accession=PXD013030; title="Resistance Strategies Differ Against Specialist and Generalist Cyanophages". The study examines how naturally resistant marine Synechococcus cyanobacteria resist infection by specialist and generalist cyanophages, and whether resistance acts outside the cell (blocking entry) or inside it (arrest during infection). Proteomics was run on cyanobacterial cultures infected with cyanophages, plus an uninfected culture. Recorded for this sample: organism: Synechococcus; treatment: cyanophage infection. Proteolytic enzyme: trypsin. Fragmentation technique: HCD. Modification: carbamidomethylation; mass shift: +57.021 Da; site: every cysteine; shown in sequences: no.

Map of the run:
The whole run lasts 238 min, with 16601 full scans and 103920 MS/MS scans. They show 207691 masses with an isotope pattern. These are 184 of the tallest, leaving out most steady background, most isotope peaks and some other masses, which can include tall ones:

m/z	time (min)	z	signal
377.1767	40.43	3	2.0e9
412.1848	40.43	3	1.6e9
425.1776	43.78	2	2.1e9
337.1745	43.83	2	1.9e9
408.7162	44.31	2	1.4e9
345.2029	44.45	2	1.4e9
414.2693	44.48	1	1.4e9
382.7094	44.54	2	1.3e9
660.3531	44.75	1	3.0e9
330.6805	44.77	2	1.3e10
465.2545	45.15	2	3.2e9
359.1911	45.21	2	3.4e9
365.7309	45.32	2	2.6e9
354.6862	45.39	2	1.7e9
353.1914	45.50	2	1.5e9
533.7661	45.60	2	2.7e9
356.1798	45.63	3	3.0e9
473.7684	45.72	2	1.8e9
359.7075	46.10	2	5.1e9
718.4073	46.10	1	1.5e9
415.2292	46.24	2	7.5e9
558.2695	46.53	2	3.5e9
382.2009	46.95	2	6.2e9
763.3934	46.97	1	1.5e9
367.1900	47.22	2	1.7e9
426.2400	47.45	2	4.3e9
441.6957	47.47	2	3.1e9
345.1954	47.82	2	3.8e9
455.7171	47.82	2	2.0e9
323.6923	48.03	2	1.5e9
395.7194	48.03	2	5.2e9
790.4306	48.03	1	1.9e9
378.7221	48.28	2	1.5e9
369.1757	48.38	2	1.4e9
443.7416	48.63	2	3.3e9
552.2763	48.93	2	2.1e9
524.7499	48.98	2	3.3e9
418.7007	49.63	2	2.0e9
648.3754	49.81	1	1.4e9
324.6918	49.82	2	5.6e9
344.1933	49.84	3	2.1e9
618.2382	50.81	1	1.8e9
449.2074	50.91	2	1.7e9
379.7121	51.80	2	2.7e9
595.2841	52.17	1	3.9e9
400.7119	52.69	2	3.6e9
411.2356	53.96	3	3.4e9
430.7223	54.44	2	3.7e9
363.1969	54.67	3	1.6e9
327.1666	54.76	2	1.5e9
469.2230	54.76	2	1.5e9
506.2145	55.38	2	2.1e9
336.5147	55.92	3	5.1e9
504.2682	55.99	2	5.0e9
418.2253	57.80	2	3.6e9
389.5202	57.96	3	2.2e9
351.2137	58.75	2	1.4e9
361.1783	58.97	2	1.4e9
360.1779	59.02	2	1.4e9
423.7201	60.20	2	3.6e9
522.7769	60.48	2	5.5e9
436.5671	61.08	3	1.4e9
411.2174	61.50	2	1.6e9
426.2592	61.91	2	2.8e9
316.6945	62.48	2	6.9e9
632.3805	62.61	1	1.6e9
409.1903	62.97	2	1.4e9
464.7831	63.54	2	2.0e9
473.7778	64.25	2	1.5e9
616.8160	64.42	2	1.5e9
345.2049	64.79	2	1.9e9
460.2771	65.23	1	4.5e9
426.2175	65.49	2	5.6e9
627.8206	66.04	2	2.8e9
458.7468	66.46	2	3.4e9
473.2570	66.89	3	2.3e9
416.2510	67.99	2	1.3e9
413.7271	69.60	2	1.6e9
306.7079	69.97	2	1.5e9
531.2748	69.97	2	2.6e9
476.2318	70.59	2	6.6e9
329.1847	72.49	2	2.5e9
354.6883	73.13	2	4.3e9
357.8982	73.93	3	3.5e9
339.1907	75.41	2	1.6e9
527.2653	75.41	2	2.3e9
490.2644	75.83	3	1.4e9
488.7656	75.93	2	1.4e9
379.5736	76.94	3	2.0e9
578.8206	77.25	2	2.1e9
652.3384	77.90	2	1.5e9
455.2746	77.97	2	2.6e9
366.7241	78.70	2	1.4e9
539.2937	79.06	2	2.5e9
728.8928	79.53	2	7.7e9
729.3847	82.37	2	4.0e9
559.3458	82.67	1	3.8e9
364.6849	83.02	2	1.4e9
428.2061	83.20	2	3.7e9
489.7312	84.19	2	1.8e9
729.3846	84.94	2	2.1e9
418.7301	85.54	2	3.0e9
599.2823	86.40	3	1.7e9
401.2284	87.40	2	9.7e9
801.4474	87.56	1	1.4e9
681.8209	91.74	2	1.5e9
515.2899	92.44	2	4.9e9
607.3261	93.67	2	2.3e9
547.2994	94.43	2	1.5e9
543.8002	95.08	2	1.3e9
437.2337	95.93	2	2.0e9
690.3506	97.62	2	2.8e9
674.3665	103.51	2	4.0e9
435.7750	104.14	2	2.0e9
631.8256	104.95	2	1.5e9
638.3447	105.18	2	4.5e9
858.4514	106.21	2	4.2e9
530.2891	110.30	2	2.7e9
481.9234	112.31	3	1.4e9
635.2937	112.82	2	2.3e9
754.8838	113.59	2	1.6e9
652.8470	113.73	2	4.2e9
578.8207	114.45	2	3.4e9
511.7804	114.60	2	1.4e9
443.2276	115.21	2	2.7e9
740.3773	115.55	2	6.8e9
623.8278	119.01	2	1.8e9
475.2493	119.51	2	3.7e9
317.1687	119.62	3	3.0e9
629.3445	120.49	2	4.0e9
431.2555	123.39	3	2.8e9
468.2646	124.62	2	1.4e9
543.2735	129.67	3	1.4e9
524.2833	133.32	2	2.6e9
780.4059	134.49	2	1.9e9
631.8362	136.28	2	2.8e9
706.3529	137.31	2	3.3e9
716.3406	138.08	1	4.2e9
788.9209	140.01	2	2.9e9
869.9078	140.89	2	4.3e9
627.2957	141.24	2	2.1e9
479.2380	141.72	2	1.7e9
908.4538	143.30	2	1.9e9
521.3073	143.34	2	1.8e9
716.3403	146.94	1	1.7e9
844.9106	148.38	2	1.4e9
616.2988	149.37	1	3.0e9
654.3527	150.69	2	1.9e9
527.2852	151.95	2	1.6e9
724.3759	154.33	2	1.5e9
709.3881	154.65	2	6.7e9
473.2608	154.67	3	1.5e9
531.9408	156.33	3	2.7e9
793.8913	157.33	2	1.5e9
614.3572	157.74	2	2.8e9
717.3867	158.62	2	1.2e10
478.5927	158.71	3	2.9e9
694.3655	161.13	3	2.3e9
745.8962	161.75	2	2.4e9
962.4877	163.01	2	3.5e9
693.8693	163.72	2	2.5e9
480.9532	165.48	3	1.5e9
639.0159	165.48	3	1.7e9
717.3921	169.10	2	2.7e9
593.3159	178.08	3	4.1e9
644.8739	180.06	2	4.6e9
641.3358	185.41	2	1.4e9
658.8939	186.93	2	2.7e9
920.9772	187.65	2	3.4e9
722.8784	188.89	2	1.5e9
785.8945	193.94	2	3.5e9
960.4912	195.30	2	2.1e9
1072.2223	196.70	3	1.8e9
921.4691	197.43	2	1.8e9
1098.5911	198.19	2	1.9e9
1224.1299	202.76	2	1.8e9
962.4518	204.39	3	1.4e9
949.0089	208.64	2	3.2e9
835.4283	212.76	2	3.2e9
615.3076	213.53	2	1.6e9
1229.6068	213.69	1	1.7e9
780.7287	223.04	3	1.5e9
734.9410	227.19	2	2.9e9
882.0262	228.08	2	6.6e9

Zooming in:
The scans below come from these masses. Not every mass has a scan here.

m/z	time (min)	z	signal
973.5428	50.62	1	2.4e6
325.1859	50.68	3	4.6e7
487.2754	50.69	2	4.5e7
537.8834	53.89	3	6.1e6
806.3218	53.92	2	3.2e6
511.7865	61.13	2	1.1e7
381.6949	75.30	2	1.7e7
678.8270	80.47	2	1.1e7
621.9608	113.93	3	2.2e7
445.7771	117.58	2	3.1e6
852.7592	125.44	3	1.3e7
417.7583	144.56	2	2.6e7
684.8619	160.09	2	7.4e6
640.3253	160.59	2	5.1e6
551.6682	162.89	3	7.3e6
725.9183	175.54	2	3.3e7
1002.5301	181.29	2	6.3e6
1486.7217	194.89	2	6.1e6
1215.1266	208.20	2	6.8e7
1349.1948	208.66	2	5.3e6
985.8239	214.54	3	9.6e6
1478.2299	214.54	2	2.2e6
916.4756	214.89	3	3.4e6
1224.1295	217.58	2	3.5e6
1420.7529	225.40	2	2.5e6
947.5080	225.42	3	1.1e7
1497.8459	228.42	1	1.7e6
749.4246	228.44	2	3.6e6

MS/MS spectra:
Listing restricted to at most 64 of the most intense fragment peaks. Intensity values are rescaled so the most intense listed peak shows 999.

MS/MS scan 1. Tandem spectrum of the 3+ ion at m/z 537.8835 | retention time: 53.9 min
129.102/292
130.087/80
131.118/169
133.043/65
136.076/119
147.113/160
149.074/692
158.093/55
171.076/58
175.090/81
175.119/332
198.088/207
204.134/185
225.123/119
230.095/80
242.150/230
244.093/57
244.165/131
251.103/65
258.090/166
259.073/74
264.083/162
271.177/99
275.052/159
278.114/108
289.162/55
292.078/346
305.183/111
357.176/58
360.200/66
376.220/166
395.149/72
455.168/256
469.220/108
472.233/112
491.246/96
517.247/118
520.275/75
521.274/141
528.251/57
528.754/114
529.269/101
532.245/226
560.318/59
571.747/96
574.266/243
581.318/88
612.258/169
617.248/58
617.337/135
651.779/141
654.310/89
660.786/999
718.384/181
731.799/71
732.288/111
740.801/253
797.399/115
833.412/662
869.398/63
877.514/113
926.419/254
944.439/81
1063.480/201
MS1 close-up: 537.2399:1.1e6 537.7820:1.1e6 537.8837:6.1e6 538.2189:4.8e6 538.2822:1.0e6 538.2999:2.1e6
Matched peaks:
147.113 → y1 +K
204.134 → y2 +G
305.183 → y3 +T
376.220 → y4 +A
491.246 → y5 +D
654.310 → y6 +Y
869.398 → y8 +SQ
926.419 → y9 +G
1063.480 → y10 +H
532.245 → y10++
612.258 → y11++ +C
660.786 → y12++ +P
740.801 → y13++ +C
292.078 → b2 +MC
129.102 → y1-H2O
130.087 → y1-NH3
651.779 → y12-H2O++
731.799 → y13-H2O++
732.288 → y13-NH3++
264.083 → a2
395.149 → int PCH
133.043 → Imm-C(cam)
136.076 → Imm-Y
Best hit: MCPCHGSQYDATGK
P(correct): 0.99

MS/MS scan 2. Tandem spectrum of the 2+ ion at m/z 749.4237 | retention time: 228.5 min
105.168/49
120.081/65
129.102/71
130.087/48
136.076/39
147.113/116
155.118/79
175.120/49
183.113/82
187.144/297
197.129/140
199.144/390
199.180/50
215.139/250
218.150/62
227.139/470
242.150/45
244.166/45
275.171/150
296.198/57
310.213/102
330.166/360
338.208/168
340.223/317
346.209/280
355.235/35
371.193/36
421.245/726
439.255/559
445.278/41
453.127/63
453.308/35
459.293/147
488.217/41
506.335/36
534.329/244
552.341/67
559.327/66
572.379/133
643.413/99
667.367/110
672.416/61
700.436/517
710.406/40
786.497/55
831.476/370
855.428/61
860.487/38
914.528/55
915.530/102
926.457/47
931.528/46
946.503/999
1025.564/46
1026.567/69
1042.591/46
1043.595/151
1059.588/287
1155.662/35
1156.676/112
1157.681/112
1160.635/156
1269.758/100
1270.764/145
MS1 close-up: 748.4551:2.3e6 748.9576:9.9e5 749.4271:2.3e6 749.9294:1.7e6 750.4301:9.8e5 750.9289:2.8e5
Matched peaks:
147.113 → y1 +K
218.150 → y2 +A
275.171 → y3 +G
346.209 → y4 +A
459.293 → y5 +I
572.379 → y6 +L
643.413 → y7 +A
700.436 → y8 +G
831.476 → y9 +M
946.503 → y10 +D
1059.588 → y11 +L
1160.635 → y12 +T
338.208 → b3 +[Gln->pyro-Glu]-QLI
439.255 → b4 +T
552.341 → b5 +L
667.367 → b6 +D
855.428 → b8 +MG
926.457 → b9 +A
129.102 → y1-H2O
130.087 → y1-NH3
421.245 → b4-H2O
534.329 → b5-H2O
197.129 → a2
310.213 → a3
187.144 → int IT-CO
215.139 → int IT
242.150 → int GAL
330.166 → int TLD
355.235 → int GALI
Best hit: [Gln->pyro-Glu]-QLITLDMGALIAGAK
P(correct): 0.99

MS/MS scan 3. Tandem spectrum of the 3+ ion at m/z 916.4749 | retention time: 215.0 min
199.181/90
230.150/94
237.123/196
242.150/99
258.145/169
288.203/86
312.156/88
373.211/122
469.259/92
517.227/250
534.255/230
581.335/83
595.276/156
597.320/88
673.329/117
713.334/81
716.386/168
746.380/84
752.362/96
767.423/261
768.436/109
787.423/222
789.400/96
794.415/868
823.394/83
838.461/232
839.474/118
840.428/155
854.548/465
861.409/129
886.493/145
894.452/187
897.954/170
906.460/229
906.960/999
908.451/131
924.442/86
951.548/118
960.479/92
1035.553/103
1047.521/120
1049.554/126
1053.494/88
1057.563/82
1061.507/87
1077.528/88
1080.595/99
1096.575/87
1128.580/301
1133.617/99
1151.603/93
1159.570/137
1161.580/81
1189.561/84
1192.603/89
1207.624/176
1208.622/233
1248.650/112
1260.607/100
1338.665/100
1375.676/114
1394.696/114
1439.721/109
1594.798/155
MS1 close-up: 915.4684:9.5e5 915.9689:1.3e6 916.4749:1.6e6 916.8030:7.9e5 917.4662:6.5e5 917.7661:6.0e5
Matched peaks:
854.548 → y8
794.415 → y14++
894.452 → y16++ +AE
1159.570 → b11
Best hit: FSTDQPLGLAEPPCDTYPLVLTVGR selected as M+1
P(correct): 0.45
Competing matches: something unlisted (confidence 0.55)

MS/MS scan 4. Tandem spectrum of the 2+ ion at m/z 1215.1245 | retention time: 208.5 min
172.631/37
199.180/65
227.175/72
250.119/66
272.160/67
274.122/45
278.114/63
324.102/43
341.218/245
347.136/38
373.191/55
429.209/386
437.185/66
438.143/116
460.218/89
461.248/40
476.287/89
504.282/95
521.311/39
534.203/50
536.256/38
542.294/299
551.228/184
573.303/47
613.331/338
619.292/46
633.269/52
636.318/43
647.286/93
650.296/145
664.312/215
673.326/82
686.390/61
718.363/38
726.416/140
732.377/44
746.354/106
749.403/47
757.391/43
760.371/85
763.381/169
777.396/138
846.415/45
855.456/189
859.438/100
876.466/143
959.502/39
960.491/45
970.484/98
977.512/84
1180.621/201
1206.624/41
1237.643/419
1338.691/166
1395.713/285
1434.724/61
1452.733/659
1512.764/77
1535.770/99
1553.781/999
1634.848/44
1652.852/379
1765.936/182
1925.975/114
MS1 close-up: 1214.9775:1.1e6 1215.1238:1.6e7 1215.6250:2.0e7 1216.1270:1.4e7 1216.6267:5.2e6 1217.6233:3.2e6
Matched peaks:
429.209 → y4
542.294 → y5 +I
613.331 → y6 +A
726.416 → y7 +L
855.456 → y8 +E
970.484 → y9 +D
1180.621 → y11 +PL
1237.643 → y12 +G
1338.691 → y13 +T
1395.713 → y14 +G
1452.733 → y15 +G
1553.781 → y16 +T
1652.852 → y17 +V
1765.936 → y18 +L
1925.975 → y19 +C
227.175 → b2 +LI
341.218 → b3 +N
504.282 → b4 +Y
664.312 → b5 +C
777.396 → b6 +L
876.466 → b7 +V
977.512 → b8 +T
1434.724 → y15-H2O
718.363 → y15-NH3++
1535.770 → y16-H2O
1634.848 → y17-H2O
647.286 → b5-NH3
760.371 → b6-NH3
859.438 → b7-NH3
959.502 → b8-H2O
960.491 → b8-NH3
199.180 → a2
476.287 → a4
636.318 → a5
749.403 → a6
250.119 → int NY-CO
274.122 → int CL
278.114 → int NY
324.102 → int YC
373.191 → int CLV
437.185 → int YCL
438.143 → int NYC
536.256 → int YCLV
551.228 → int INYC
Best hit: LINYCLVTGGTGPLDELAIN[Ammonia-loss]GQK
P(correct): 0.60
Competing matches: LINYCLVTGGTGPLDELAINGQ[Ammonia-loss]K (confidence 0.15); something unlisted (confidence 0.25)
Positional isomers that this scan does not fully resolve.

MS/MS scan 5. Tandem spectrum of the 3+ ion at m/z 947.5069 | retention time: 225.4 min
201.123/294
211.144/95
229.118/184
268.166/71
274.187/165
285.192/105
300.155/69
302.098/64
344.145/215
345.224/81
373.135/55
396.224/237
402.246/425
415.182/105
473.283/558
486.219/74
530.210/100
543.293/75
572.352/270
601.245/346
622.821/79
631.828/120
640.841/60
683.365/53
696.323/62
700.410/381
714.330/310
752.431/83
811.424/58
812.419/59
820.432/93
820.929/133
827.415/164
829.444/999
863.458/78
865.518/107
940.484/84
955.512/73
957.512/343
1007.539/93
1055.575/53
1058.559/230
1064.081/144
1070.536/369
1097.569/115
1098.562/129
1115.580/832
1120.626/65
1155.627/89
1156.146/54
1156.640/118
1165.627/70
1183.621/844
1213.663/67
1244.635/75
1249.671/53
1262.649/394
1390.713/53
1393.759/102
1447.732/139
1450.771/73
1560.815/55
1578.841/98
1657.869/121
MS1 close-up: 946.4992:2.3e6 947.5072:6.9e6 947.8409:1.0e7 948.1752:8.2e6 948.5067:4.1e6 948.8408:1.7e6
Matched peaks:
274.187 → y2 +VR
345.224 → y3 +A
402.246 → y4 +G
473.283 → y5 +A
572.352 → y6 +V
700.410 → y7 +Q
957.512 → y9 +QE
1058.559 → y10 +T
1115.580 → y11 +G
1262.649 → y12 +F
631.828 → y12++
1390.713 → y13 +Q
1447.732 → y14 +G
1560.815 → y15 +L
1657.869 → y16 +P
1007.539 → y19++ +KDI
1064.081 → y20++ +L
1120.626 → y21++ +I
1156.146 → y22++ +A
1213.663 → y23++ +D
229.118 → b2 +DL
344.145 → b3 +D
415.182 → b4 +A
530.210 → b5 +D
601.245 → b6 +A
714.330 → b7 +I
827.415 → b8 +L
955.512 → b9 +K
1070.536 → b10 +D
1183.621 → b11 +I
640.841 → b12++ +P
1393.759 → b13 +L
1450.771 → b14 +G
1578.841 → b15 +Q
863.458 → b16++ +F
812.419 → y8-NH3
940.484 → y9-NH3
1097.569 → y11-H2O
1098.562 → y11-NH3
1244.635 → y12-H2O
622.821 → y12-H2O++
820.432 → y16-H2O++
820.929 → y16-NH3++
1055.575 → y20-NH3++
696.323 → b7-H2O
201.123 → a2
1155.627 → a11
211.144 → int IP
268.166 → int PLG
300.155 → int LDA
302.098 → int DAD
373.135 → int DADA
396.224 → int PLGQ
543.293 → int PLGQF
1156.640 → y22++ isotope
Best hit: DLDADAILKDIPLGQFGTQEQVAGAVR
P(correct): 0.90

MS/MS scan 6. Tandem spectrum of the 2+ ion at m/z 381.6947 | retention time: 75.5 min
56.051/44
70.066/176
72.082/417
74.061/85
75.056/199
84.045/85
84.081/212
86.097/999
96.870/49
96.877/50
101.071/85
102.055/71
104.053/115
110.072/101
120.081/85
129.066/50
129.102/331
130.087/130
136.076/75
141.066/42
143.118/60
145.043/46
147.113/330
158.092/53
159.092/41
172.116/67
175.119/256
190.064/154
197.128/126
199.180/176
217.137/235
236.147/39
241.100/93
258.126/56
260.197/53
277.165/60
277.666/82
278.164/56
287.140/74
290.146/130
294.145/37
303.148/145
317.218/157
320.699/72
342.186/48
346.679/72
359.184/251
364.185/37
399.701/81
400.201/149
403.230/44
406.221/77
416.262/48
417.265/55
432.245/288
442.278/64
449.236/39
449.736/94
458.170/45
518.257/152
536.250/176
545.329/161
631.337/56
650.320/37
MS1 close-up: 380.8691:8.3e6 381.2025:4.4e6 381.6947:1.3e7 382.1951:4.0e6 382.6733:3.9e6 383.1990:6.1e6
Matched peaks: no assignments
Best hit: unassigned

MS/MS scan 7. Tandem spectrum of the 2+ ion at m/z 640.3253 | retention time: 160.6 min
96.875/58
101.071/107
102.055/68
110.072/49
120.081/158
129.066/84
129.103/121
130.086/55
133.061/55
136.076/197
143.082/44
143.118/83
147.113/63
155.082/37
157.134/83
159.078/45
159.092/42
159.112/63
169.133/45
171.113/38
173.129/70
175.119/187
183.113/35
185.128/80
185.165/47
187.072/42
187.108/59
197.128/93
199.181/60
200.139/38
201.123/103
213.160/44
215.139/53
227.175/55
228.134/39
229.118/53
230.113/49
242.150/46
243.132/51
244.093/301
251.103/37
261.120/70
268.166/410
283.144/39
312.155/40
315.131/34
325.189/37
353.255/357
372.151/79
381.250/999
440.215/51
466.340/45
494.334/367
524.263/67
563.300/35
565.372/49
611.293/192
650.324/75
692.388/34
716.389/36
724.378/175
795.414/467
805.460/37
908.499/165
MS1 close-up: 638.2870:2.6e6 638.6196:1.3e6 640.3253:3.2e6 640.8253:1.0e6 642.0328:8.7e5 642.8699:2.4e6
Matched peaks:
175.119 → y1 +R
524.263 → y3 +YW
611.293 → y4 +S
724.378 → y5 +L
795.414 → y6 +A
908.499 → y7 +I
129.066 → b2 +GA
244.093 → b3 +D
372.151 → b4 +Q
101.071 → a2
315.131 → int ADQ
136.076 → Imm-Y
159.092 → Imm-W
Best hit: GADQIALSYWR
P(correct): 0.99

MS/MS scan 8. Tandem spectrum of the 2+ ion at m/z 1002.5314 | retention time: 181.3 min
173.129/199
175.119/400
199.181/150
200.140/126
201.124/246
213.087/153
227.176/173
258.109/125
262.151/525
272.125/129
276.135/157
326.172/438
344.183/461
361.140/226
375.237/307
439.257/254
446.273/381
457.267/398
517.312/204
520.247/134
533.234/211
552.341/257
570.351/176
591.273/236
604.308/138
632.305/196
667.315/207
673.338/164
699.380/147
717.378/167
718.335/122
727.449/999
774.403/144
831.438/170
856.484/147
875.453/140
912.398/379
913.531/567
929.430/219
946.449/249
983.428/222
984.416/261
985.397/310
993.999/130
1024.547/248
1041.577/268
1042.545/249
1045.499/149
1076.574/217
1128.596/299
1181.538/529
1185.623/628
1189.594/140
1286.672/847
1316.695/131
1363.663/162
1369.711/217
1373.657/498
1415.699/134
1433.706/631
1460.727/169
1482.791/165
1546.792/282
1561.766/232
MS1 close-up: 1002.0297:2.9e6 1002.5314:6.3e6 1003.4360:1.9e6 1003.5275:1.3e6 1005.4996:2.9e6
Matched peaks:
175.119 → y1 +R
262.151 → y2 +S
375.237 → y3 +L
446.273 → y4 +A
517.312 → y5 +A
727.449 → y7 +PL
856.484 → y8 +E
1041.577 → y10 +QG
1128.596 → y11 +S
1185.623 → y12 +G
1286.672 → y13 +T
1433.706 → y14 +M[Oxidation]
1546.792 → y15 +L
344.183 → b3 +ETL
457.267 → b4 +L
570.351 → b5 +L
875.453 → b8 +M[Oxidation]TG
1373.657 → b13
1024.547 → y10-NH3
1369.711 → y14-CH4SO
1415.699 → y14-H2O
1482.791 → y15-CH4SO
213.087 → b2-H2O
326.172 → b3-H2O
439.257 → b4-H2O
552.341 → b5-H2O
699.380 → b6-H2O
173.129 → int LS-CO
199.181 → int LL-CO
201.124 → int LS
227.176 → int LL
Best hit: ETLLLM[Oxidation]TGSQGEPLAALSR selected as M+1
P(correct): 0.99

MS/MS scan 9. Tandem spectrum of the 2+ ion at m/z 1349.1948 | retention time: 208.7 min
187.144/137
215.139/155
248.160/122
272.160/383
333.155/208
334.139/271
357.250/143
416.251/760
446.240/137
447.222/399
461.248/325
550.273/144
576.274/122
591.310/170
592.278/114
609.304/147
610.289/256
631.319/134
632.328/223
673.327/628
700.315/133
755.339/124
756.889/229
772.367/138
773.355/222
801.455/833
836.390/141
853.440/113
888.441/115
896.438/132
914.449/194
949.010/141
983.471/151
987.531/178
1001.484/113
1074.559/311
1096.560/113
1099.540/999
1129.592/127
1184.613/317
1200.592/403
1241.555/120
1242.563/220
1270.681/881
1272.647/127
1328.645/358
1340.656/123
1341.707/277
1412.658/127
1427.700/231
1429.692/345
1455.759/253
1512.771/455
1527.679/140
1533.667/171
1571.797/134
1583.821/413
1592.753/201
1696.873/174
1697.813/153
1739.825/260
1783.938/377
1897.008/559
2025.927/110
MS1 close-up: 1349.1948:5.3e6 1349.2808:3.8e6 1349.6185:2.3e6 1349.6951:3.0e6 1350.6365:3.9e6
Matched peaks:
591.310 → y5
801.455 → y7 +PI
987.531 → y8 +W
1074.559 → y9 +S
1270.681 → y11 +PV
1341.707 → y12 +A
1455.759 → y13 +N
1583.821 → y14 +Q
1783.938 → y16 +SI
1897.008 → y17 +L
949.010 → y17++
1184.613 → y22++
215.139 → b2 +IT
700.315 → b7
914.449 → b9 +TL
1001.484 → b10 +S
1427.700 → b14
896.438 → b9-H2O
983.471 → b10-H2O
1096.560 → b11-H2O
187.144 → a2
Best hit: ITDPGSETLSIQNAPVSWPISSLER
P(correct): 0.99

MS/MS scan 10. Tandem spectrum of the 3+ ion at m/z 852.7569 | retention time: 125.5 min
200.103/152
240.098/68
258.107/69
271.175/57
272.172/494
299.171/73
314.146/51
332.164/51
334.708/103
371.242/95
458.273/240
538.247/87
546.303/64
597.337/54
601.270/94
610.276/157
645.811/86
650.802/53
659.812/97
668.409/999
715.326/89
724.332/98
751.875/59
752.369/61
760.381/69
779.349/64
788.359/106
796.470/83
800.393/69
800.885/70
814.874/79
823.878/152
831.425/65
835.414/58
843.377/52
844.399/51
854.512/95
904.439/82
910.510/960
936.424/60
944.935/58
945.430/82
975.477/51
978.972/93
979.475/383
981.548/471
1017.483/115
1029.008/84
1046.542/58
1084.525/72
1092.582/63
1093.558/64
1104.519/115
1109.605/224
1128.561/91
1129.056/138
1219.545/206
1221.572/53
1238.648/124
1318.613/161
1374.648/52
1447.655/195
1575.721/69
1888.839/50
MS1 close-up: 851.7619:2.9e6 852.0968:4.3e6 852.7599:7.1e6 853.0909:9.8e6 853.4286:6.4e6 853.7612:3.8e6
Matched peaks:
272.172 → y2 +PR
1575.721 → y15
788.359 → y15++
979.475 → y19++
1029.008 → y20++ +V
1128.561 → y22++ +AQ
200.103 → b3 +AGA
299.171 → b4 +V
597.337 → b7 +AQV
1318.613 → b14
659.812 → b14++
1084.525 → y21-NH3++
271.175 → a4
1129.056 → y22++ isotope
Best hit: AGAVAQVPGQ[Deamidated]VHDSSASGSTVFVEPR selected as M+2
P(correct): 0.55
Competing matches: something unlisted (confidence 0.45)

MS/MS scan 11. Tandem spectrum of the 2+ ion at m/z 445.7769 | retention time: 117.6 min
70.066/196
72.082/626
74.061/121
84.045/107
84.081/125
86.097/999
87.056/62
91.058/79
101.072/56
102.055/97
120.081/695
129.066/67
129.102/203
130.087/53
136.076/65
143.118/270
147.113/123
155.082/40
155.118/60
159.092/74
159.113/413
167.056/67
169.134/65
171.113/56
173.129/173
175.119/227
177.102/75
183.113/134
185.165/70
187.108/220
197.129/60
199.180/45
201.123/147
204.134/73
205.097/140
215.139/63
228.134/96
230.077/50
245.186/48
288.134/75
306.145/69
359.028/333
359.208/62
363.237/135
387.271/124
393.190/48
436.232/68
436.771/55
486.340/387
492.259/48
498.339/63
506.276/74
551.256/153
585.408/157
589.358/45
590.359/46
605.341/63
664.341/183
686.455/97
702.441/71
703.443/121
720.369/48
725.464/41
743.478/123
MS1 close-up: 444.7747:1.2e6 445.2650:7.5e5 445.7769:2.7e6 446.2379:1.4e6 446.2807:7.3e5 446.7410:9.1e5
Matched peaks:
175.119 → y1 +R
387.271 → y3 +IV
486.340 → y4 +V
585.408 → y5 +V
686.455 → y6 +T
743.478 → y7 +G
205.097 → b2 +FG
306.145 → b3 +T
725.464 → y7-H2O
363.237 → y7-H2O++
288.134 → b3-H2O
177.102 → a2
436.771 → precursor-H2O++
173.129 → int TV-CO
183.113 → int TV-H2O
201.123 → int TV
72.082 → Imm-V
74.061 → Imm-T
86.097 → Imm-L/I
120.081 → Imm-F
Best hit: FGTVVIVR
P(correct): 0.99

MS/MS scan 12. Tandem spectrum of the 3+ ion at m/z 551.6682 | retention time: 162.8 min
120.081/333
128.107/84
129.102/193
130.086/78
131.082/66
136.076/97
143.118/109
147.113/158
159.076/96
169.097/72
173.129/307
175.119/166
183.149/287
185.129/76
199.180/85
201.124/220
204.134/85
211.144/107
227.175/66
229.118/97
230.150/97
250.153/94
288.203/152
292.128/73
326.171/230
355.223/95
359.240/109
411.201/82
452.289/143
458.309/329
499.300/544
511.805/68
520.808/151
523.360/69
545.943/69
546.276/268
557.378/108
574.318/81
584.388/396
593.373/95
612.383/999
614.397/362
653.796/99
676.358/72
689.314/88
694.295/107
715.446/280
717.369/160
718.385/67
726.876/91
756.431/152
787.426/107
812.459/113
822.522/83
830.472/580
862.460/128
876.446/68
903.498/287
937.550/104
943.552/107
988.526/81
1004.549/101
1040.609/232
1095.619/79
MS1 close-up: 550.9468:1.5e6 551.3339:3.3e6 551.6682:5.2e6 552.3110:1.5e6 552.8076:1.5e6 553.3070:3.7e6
Matched peaks:
175.119 → y1 +R
288.203 → y2 +L
359.240 → y3 +A
458.309 → y4 +V
557.378 → y5 +V
614.397 → y6 +G
715.446 → y7 +T
830.472 → y8 +D
943.552 → y9 +I
1040.609 → y10 +P
520.808 → y10++
499.300 → b4
250.153 → b4++
612.383 → b5 +I
355.223 → b6++ +P
822.522 → b7 +I
937.550 → b8 +D
1095.619 → b10 +TG
812.459 → y8-H2O
511.805 → y10-H2O++
584.388 → a5
131.082 → int TG-CO
159.076 → int TG
183.149 → int IP-CO
185.129 → int AL
201.124 → int ID-CO
211.144 → int IP
229.118 → int ID
326.171 → int PID
452.289 → int LQIP
Best hit: RTLQIPIDTGVVALR selected as M+1
P(correct): 0.99

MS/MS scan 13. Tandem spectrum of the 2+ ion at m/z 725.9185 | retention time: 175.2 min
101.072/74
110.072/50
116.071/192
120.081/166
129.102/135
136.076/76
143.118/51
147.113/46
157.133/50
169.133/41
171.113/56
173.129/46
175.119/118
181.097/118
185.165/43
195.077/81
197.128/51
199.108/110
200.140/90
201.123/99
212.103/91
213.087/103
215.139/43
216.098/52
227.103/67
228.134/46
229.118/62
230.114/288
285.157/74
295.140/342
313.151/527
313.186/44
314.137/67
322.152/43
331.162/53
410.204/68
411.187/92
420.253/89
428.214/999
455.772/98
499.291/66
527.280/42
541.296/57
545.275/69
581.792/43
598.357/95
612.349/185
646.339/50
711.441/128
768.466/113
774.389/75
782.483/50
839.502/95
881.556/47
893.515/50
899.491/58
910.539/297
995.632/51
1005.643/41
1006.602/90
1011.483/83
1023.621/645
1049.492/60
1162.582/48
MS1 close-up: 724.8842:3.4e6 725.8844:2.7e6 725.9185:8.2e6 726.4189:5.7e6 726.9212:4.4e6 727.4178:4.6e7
Matched peaks:
116.071 → y1 +P
230.114 → y2 +N
331.162 → y3 +T
428.214 → y4 +P
541.296 → y5 +I
499.291 → b5
598.357 → b6 +V
711.441 → b7 +L
839.502 → b8 +Q
420.253 → b8++
910.539 → b9 +A
455.772 → b9++
1023.621 → b10 +I
212.103 → y2-H2O
213.087 → y2-NH3
313.151 → y3-H2O
314.137 → y3-NH3
410.204 → y4-H2O
411.187 → y4-NH3
893.515 → b9-NH3
1006.602 → b10-NH3
995.632 → a10
171.113 → int PT-CO
181.097 → int PT-H2O
199.108 → int PT
216.098 → int TN
313.186 → int LQA
101.072 → Imm-Q
Best hit: AALKDVLQAIPTNP
P(correct): 0.99

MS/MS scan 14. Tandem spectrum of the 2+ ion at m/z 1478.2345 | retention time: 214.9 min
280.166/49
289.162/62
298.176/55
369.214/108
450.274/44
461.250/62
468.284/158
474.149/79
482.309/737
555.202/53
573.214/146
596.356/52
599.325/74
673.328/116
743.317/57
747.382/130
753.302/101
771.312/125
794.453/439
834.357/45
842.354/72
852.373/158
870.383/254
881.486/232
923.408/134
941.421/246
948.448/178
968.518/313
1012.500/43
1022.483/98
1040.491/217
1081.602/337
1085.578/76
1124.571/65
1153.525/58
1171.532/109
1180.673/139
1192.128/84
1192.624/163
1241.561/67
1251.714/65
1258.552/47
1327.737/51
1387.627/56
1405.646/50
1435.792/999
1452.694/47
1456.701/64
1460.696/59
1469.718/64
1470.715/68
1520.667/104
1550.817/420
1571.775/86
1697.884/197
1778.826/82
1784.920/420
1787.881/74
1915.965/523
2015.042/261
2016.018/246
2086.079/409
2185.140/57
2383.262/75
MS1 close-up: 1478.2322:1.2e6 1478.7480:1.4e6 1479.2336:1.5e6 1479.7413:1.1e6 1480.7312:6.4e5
Matched peaks:
482.309 → y4
596.356 → y5 +N
794.453 → y7 +PT
881.486 → y8 +S
968.518 → y9 +S
1081.602 → y10 +L
1180.673 → y11 +V
1251.714 → y12 +A
1435.792 → y14 +PS
1550.817 → y15 +D
1697.884 → y16 +F
1784.920 → y17 +S
1915.965 → y18 +M
2015.042 → y19 +V
2086.079 → y20 +A
2185.140 → y21 +V
2383.262 → y23 +PT
1192.128 → y23++
573.214 → b6
771.312 → b8 +PT
870.383 → b9 +V
941.421 → b10 +A
1040.491 → b11 +V
1171.532 → b12 +M
1258.552 → b13 +S
1405.646 → b14 +F
1520.667 → b15 +D
555.202 → b6-H2O
753.302 → b8-H2O
852.373 → b9-H2O
923.408 → b10-H2O
1022.483 → b11-H2O
1153.525 → b12-H2O
1387.627 → b14-H2O
743.317 → a8
1012.500 → a11
1469.718 → precursor-NH3++
280.166 → int PTV-H2O
298.176 → int PTV
369.214 → int PTVA
468.284 → int PTVAV
599.325 → int PTVAVM
1192.624 → y23++ isotope
Best hit: VDGDGEPTVAVMSFDPSAVLSSPTNPPLR
P(correct): 0.90

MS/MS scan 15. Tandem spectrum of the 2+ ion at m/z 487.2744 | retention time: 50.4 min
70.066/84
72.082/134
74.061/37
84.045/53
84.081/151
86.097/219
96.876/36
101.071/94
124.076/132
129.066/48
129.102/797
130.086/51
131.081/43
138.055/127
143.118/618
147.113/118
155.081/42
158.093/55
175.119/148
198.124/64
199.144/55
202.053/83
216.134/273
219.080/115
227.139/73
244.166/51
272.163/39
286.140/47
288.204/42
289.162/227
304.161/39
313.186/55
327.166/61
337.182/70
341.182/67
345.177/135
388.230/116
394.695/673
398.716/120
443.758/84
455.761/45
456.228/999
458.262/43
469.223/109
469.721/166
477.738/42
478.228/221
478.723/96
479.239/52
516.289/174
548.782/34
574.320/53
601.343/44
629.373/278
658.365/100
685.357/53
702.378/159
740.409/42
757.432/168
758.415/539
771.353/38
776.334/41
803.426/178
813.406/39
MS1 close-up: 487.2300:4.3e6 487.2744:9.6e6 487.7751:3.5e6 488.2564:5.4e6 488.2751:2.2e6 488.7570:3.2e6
Matched peaks:
175.119 → y1 +R
289.162 → y3 +GG
388.230 → y4 +V
516.289 → y5 +Q
629.373 → y6 +L
758.415 → y7 +E
443.758 → y8++ +K
216.134 → b2 +SK
345.177 → b3 +E
458.262 → b4 +L
158.093 → y1-NH3
740.409 → y7-H2O
198.124 → b2-H2O
327.166 → b3-H2O
72.082 → Imm-V
84.045 → Imm-E-H2O
84.081 → Imm-K-NH3
86.097 → Imm-L/I
101.071 → Imm-Q
Best hit: SKELQVGGR
P(correct): 0.99

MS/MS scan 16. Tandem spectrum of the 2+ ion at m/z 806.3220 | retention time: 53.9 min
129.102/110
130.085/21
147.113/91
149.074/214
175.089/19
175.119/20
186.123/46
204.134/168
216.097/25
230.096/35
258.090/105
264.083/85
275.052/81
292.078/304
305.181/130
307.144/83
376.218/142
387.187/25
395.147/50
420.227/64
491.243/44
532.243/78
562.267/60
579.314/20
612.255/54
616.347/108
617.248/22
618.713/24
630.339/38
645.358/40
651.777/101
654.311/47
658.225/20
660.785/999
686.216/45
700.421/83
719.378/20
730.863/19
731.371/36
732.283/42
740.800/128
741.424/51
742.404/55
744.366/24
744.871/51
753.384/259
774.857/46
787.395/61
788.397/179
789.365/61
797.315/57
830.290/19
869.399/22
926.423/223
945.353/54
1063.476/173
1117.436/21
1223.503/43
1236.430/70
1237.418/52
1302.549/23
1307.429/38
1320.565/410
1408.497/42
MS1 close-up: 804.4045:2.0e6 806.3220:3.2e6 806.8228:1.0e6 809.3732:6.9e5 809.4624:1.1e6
The same neutral mass as scan 1, in a different charge state and at about the same time. Shared peaks include that scan's y6, y8, y9, y10, y10++, y11++, y12++ and y13++.
Matched peaks:
147.113 → y1 +K
204.134 → y2 +G
305.181 → y3 +T
376.218 → y4 +A
491.243 → y5 +D
654.311 → y6 +Y
869.399 → y8 +SQ
926.423 → y9 +G
1063.476 → y10 +H
532.243 → y10++
1223.503 → y11 +C
612.255 → y11++
1320.565 → y12 +P
660.785 → y12++
740.800 → y13++ +C
292.078 → b2 +MC
686.216 → b5 +PCH
1236.430 → b10
618.713 → b10++
1408.497 → b12 +AT
129.102 → y1-H2O
130.085 → y1-NH3
186.123 → y2-H2O
1302.549 → y12-H2O
651.777 → y12-H2O++
732.283 → y13-NH3++
264.083 → a2
658.225 → a5
797.315 → precursor-H2O++
216.097 → int SQ
230.096 → int CP-CO
258.090 → int CP
395.147 → int PCH
Best hit: MCPCHGSQYDATGK
P(correct): 0.99

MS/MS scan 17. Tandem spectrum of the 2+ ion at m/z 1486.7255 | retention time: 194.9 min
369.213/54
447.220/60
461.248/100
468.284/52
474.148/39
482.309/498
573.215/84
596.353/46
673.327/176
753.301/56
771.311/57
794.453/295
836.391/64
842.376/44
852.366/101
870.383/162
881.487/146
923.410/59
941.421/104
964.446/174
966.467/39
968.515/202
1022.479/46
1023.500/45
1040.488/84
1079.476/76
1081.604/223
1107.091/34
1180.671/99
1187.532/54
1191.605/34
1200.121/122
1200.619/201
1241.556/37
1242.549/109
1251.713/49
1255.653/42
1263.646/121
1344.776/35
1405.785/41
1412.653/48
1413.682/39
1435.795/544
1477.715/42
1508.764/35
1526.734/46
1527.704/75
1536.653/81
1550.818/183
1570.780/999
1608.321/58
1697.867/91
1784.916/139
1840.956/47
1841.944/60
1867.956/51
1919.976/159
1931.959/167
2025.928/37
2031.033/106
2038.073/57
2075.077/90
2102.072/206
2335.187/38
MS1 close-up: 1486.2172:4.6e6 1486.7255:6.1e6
Matched peaks:
482.309 → y4
596.353 → y5 +N
794.453 → y7 +PT
881.487 → y8 +S
968.515 → y9 +S
1081.604 → y10 +L
1180.671 → y11 +V
1251.713 → y12 +A
1435.795 → y14 +PS
1550.818 → y15 +D
1697.867 → y16 +F
1784.916 → y17 +S
1931.959 → y18 +M[Oxidation]
2031.033 → y19 +V
2102.072 → y20 +A
1200.121 → y23++ +PTV
573.215 → b6
771.311 → b8 +PT
870.383 → b9 +V
941.421 → b10 +A
1040.488 → b11 +V
1187.532 → b12 +M[Oxidation]
1536.653 → b15 +SFD
1867.956 → y18-CH4SO
2038.073 → y20-CH4SO
1191.605 → y23-NH3++
753.301 → b8-H2O
852.366 → b9-H2O
923.410 → b10-H2O
1022.479 → b11-H2O
1477.715 → precursor-NH3++
369.213 → int PTVA
468.284 → int PTVAV
1200.619 → y23++ isotope
Best hit: VDGDGEPTVAVM[Oxidation]SFDPSAVLSSPTNPPLR selected as M+1
P(correct): 0.99

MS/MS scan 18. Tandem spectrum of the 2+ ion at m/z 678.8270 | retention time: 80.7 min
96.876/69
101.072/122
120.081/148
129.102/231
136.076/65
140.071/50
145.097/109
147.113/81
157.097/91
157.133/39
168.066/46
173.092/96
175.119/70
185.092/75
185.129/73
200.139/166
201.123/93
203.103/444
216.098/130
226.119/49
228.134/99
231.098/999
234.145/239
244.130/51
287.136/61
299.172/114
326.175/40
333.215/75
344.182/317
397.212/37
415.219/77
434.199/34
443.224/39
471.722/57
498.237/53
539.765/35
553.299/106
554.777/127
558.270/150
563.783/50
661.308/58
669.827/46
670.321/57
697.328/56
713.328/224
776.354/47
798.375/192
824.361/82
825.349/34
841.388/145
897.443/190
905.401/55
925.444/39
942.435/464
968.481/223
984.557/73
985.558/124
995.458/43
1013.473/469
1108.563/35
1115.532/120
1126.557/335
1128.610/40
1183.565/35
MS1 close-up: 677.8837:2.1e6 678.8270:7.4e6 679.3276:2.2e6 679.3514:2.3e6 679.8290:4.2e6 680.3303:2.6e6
Matched peaks:
147.113 → y1 +K
234.145 → y2 +S
333.215 → y3 +V
553.299 → y5 +GY
713.328 → y6 +C
841.388 → y7 +Q
942.435 → y8 +T
471.722 → y8++
1013.473 → y9 +A
1126.557 → y10 +L
563.783 → y10++
231.098 → b2 +TE
344.182 → b3 +L
415.219 → b4 +A
129.102 → y1-H2O
824.361 → y7-NH3
995.458 → y9-H2O
498.237 → y9-H2O++
554.777 → y10-H2O++
326.175 → b3-H2O
397.212 → b4-H2O
203.103 → a2
669.827 → precursor-H2O++
145.097 → int AT-CO
157.133 → int LA-CO
173.092 → int AT
185.129 → int LA
101.072 → Imm-Q
136.076 → Imm-Y
Best hit: TELATQCGYVSK
P(correct): 0.99

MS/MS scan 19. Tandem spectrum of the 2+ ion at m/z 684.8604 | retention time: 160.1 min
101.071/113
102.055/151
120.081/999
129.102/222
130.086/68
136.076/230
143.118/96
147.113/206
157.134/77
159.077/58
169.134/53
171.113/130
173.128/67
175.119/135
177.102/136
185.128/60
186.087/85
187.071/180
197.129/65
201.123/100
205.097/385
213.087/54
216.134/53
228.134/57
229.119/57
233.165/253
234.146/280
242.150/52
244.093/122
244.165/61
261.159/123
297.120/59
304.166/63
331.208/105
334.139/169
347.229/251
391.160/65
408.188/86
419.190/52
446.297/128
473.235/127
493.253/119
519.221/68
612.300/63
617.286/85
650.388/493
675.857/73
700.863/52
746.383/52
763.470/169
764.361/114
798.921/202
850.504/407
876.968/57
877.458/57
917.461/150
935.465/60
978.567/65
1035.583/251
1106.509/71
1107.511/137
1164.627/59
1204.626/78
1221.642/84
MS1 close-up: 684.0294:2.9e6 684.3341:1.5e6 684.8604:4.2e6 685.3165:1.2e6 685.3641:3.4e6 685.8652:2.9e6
Matched peaks:
147.113 → y1 +K
234.146 → y2 +S
347.229 → y3 +L
446.297 → y4 +V
650.388 → y6 +GF
763.470 → y7 +I
850.504 → y8 +S
978.567 → y9 +Q
1035.583 → y10 +G
1164.627 → y11 +E
1221.642 → y12 +G
205.097 → b2 +FG
334.139 → b3 +E
391.160 → b4 +G
519.221 → b5 +Q
129.102 → y1-H2O
130.086 → y1-NH3
216.134 → y2-H2O
1204.626 → y12-NH3
177.102 → a2
675.857 → precursor-H2O++
143.118 → int IG-CO
159.077 → int GE-CO
171.113 → int IG
173.128 → int SI-CO
186.087 → int GQ
187.071 → int GE
201.123 → int SI
244.093 → int GEG
304.166 → int GFV
101.071 → Imm-Q
102.055 → Imm-E
120.081 → Imm-F
Best hit: FGEGQSIGFVLSK
P(correct): 0.99

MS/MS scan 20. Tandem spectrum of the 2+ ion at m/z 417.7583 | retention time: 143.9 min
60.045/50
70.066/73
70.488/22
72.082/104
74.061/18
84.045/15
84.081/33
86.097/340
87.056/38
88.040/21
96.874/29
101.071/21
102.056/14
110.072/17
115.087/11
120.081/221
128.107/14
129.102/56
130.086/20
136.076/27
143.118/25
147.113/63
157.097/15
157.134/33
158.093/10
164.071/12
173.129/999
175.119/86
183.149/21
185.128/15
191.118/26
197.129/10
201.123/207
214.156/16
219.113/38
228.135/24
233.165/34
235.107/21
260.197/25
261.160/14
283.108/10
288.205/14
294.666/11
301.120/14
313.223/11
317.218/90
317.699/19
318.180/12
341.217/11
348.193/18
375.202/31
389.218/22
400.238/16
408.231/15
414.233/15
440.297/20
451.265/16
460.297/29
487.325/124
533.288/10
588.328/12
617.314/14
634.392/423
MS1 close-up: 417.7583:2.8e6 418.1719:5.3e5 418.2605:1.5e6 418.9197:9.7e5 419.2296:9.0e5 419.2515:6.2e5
Matched peaks:
147.113 → y1 +K
260.197 → y2 +L
317.218 → y3 +G
487.325 → y5 +AV
634.392 → y6 +F
317.699 → y6++
201.123 → b2 +SL
348.193 → b3 +F
129.102 → y1-H2O
130.086 → y1-NH3
60.045 → a1
173.129 → a2
157.097 → int VG
191.118 → int FA-CO
219.113 → int FA
228.135 → int AVG
233.165 → int LF-CO
261.160 → int LF
318.180 → int FAV
341.217 → int AVGL
375.202 → int FAVG
72.082 → Imm-V
84.081 → Imm-K-NH3
86.097 → Imm-L/I
120.081 → Imm-F
Best hit: SLFAVGLK
P(correct): 0.95

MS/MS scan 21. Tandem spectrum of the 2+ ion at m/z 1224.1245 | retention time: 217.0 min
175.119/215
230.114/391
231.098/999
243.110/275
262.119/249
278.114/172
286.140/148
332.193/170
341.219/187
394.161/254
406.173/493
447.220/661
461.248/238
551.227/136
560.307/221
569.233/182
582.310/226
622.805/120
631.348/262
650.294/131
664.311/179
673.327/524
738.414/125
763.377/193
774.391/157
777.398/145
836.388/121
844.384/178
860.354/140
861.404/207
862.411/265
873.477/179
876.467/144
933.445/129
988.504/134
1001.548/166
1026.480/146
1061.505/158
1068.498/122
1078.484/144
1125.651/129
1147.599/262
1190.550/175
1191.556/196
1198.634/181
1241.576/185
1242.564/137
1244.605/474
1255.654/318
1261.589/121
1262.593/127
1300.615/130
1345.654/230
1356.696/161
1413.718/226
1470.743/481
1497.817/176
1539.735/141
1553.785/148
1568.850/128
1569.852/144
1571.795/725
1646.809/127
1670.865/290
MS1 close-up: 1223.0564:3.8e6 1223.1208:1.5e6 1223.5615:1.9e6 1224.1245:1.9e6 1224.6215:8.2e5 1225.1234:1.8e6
Matched peaks:
332.193 → y3 +GQK
447.220 → y4 +N[Deamidated]
560.307 → y5 +I
631.348 → y6 +A
873.477 → y8 +EL
988.504 → y9 +D
1198.634 → y11 +PL
1255.654 → y12 +G
1356.696 → y13 +T
1413.718 → y14 +G
1470.743 → y15 +G
1571.795 → y16 +T
1670.865 → y17 +V
341.219 → b3 +LIN
664.311 → b5 +YC
777.398 → b6 +L
876.467 → b7 +V
1553.785 → y16-H2O
286.140 → int IN[Deamidated]G
551.227 → int INYC
Best hit: LINYCLVTGGTGPLDELAIN[Deamidated]GQK
P(correct): 0.99

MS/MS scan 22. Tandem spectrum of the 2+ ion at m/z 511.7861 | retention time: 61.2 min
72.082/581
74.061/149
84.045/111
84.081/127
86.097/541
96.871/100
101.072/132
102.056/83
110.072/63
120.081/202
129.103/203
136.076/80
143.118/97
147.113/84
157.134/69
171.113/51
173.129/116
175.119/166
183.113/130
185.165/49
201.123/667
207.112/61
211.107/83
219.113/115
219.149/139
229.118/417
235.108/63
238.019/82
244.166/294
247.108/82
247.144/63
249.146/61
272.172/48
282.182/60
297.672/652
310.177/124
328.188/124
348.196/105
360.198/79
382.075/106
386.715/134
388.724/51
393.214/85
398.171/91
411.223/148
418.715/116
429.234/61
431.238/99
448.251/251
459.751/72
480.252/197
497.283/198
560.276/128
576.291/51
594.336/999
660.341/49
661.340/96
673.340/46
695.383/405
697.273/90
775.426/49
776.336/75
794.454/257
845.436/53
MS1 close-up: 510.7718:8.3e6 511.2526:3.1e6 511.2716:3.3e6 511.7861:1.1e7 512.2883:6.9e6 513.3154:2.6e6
Matched peaks:
175.119 → y1 +R
497.283 → y4 +PPQ
249.146 → y4++
594.336 → y5 +P
297.672 → y5++
695.383 → y6 +T
348.196 → y6++
794.454 → y7 +V
229.118 → b2 +EV
328.188 → b3 +V
429.234 → b4 +T
480.252 → y4-NH3
388.724 → y7-H2O++
211.107 → b2-H2O
310.177 → b3-H2O
411.223 → b4-H2O
102.056 → a1
201.123 → a2
393.214 → int TPPP
72.082 → Imm-V
74.061 → Imm-T
84.045 → Imm-E-H2O
101.072 → Imm-Q
Best hit: EVVTPPPQR
P(correct): 0.99

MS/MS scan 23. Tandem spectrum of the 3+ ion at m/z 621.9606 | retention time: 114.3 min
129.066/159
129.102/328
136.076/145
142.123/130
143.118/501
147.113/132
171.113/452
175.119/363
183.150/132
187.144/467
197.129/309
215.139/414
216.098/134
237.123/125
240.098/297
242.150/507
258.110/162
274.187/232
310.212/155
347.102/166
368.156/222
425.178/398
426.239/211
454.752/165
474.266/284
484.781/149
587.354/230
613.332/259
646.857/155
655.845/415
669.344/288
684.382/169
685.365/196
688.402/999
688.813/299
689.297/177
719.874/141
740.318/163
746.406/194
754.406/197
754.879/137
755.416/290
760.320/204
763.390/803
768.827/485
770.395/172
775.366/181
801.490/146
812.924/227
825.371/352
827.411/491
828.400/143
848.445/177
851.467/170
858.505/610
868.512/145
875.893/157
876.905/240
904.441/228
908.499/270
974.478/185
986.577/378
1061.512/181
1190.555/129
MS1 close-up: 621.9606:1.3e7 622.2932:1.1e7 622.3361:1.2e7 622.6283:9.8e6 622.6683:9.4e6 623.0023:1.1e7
Matched peaks:
175.119 → y1 +R
274.187 → y2 +V
669.344 → y6
770.395 → y7 +T
827.411 → y8 +G
974.478 → y9 +F
1061.512 → y10 +S
1190.555 → y11 +E
688.813 → y13++ +GE
768.827 → y14++ +C
825.371 → y15++ +L
875.893 → y16++ +T
215.139 → b2 +IT
760.320 → y14-NH3++
197.129 → b2-H2O
310.212 → b3-H2O
187.144 → a2
216.098 → int GTG
347.102 → int CGE
Best hit: ITLCGEESFGTGSNHVR
P(correct): 0.99
Likely interfering peptide: EQQGITLAEVR, 2+, precursor 622.34. Ions: b2 258.110, y4 474.266, y5 587.354, y6 688.402, y8 858.505

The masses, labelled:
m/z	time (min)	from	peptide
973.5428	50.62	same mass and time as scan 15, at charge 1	SKELQVGGR
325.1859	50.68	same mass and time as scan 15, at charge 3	SKELQVGGR
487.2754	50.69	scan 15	SKELQVGGR
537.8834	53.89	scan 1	MCPCHGSQYDATGK
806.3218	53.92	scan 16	MCPCHGSQYDATGK
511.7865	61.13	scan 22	EVVTPPPQR
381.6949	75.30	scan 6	unknown
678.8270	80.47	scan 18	TELATQCGYVSK
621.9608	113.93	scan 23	ITLCGEESFGTGSNHVR
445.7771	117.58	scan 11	FGTVVIVR
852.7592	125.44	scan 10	AGAVAQVPGQ[Deamidated]VHDSSASGSTVFVEPR selected as M+2 (uncertain)
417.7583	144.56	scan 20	SLFAVGLK
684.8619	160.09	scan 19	FGEGQSIGFVLSK
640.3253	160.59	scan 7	GADQIALSYWR
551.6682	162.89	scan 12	RTLQIPIDTGVVALR selected as M+1
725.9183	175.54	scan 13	AALKDVLQAIPTNP
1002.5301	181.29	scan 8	ETLLLM[Oxidation]TGSQGEPLAALSR selected as M+1
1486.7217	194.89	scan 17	VDGDGEPTVAVM[Oxidation]SFDPSAVLSSPTNPPLR selected as M+1
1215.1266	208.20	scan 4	LINYCLVTGGTGPLDELAIN[Ammonia-loss]GQK (uncertain)
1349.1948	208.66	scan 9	ITDPGSETLSIQNAPVSWPISSLER
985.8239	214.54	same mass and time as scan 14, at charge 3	VDGDGEPTVAVMSFDPSAVLSSPTNPPLR
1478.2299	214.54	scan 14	VDGDGEPTVAVMSFDPSAVLSSPTNPPLR
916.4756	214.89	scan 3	FSTDQPLGLAEPPCDTYPLVLTVGR selected as M+1 (only a guess)
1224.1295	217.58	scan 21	LINYCLVTGGTGPLDELAIN[Deamidated]GQK
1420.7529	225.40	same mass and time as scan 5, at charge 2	DLDADAILKDIPLGQFGTQEQVAGAVR
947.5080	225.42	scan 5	DLDADAILKDIPLGQFGTQEQVAGAVR
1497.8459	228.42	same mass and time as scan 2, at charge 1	[Gln->pyro-Glu]-QLITLDMGALIAGAK
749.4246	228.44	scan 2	[Gln->pyro-Glu]-QLITLDMGALIAGAK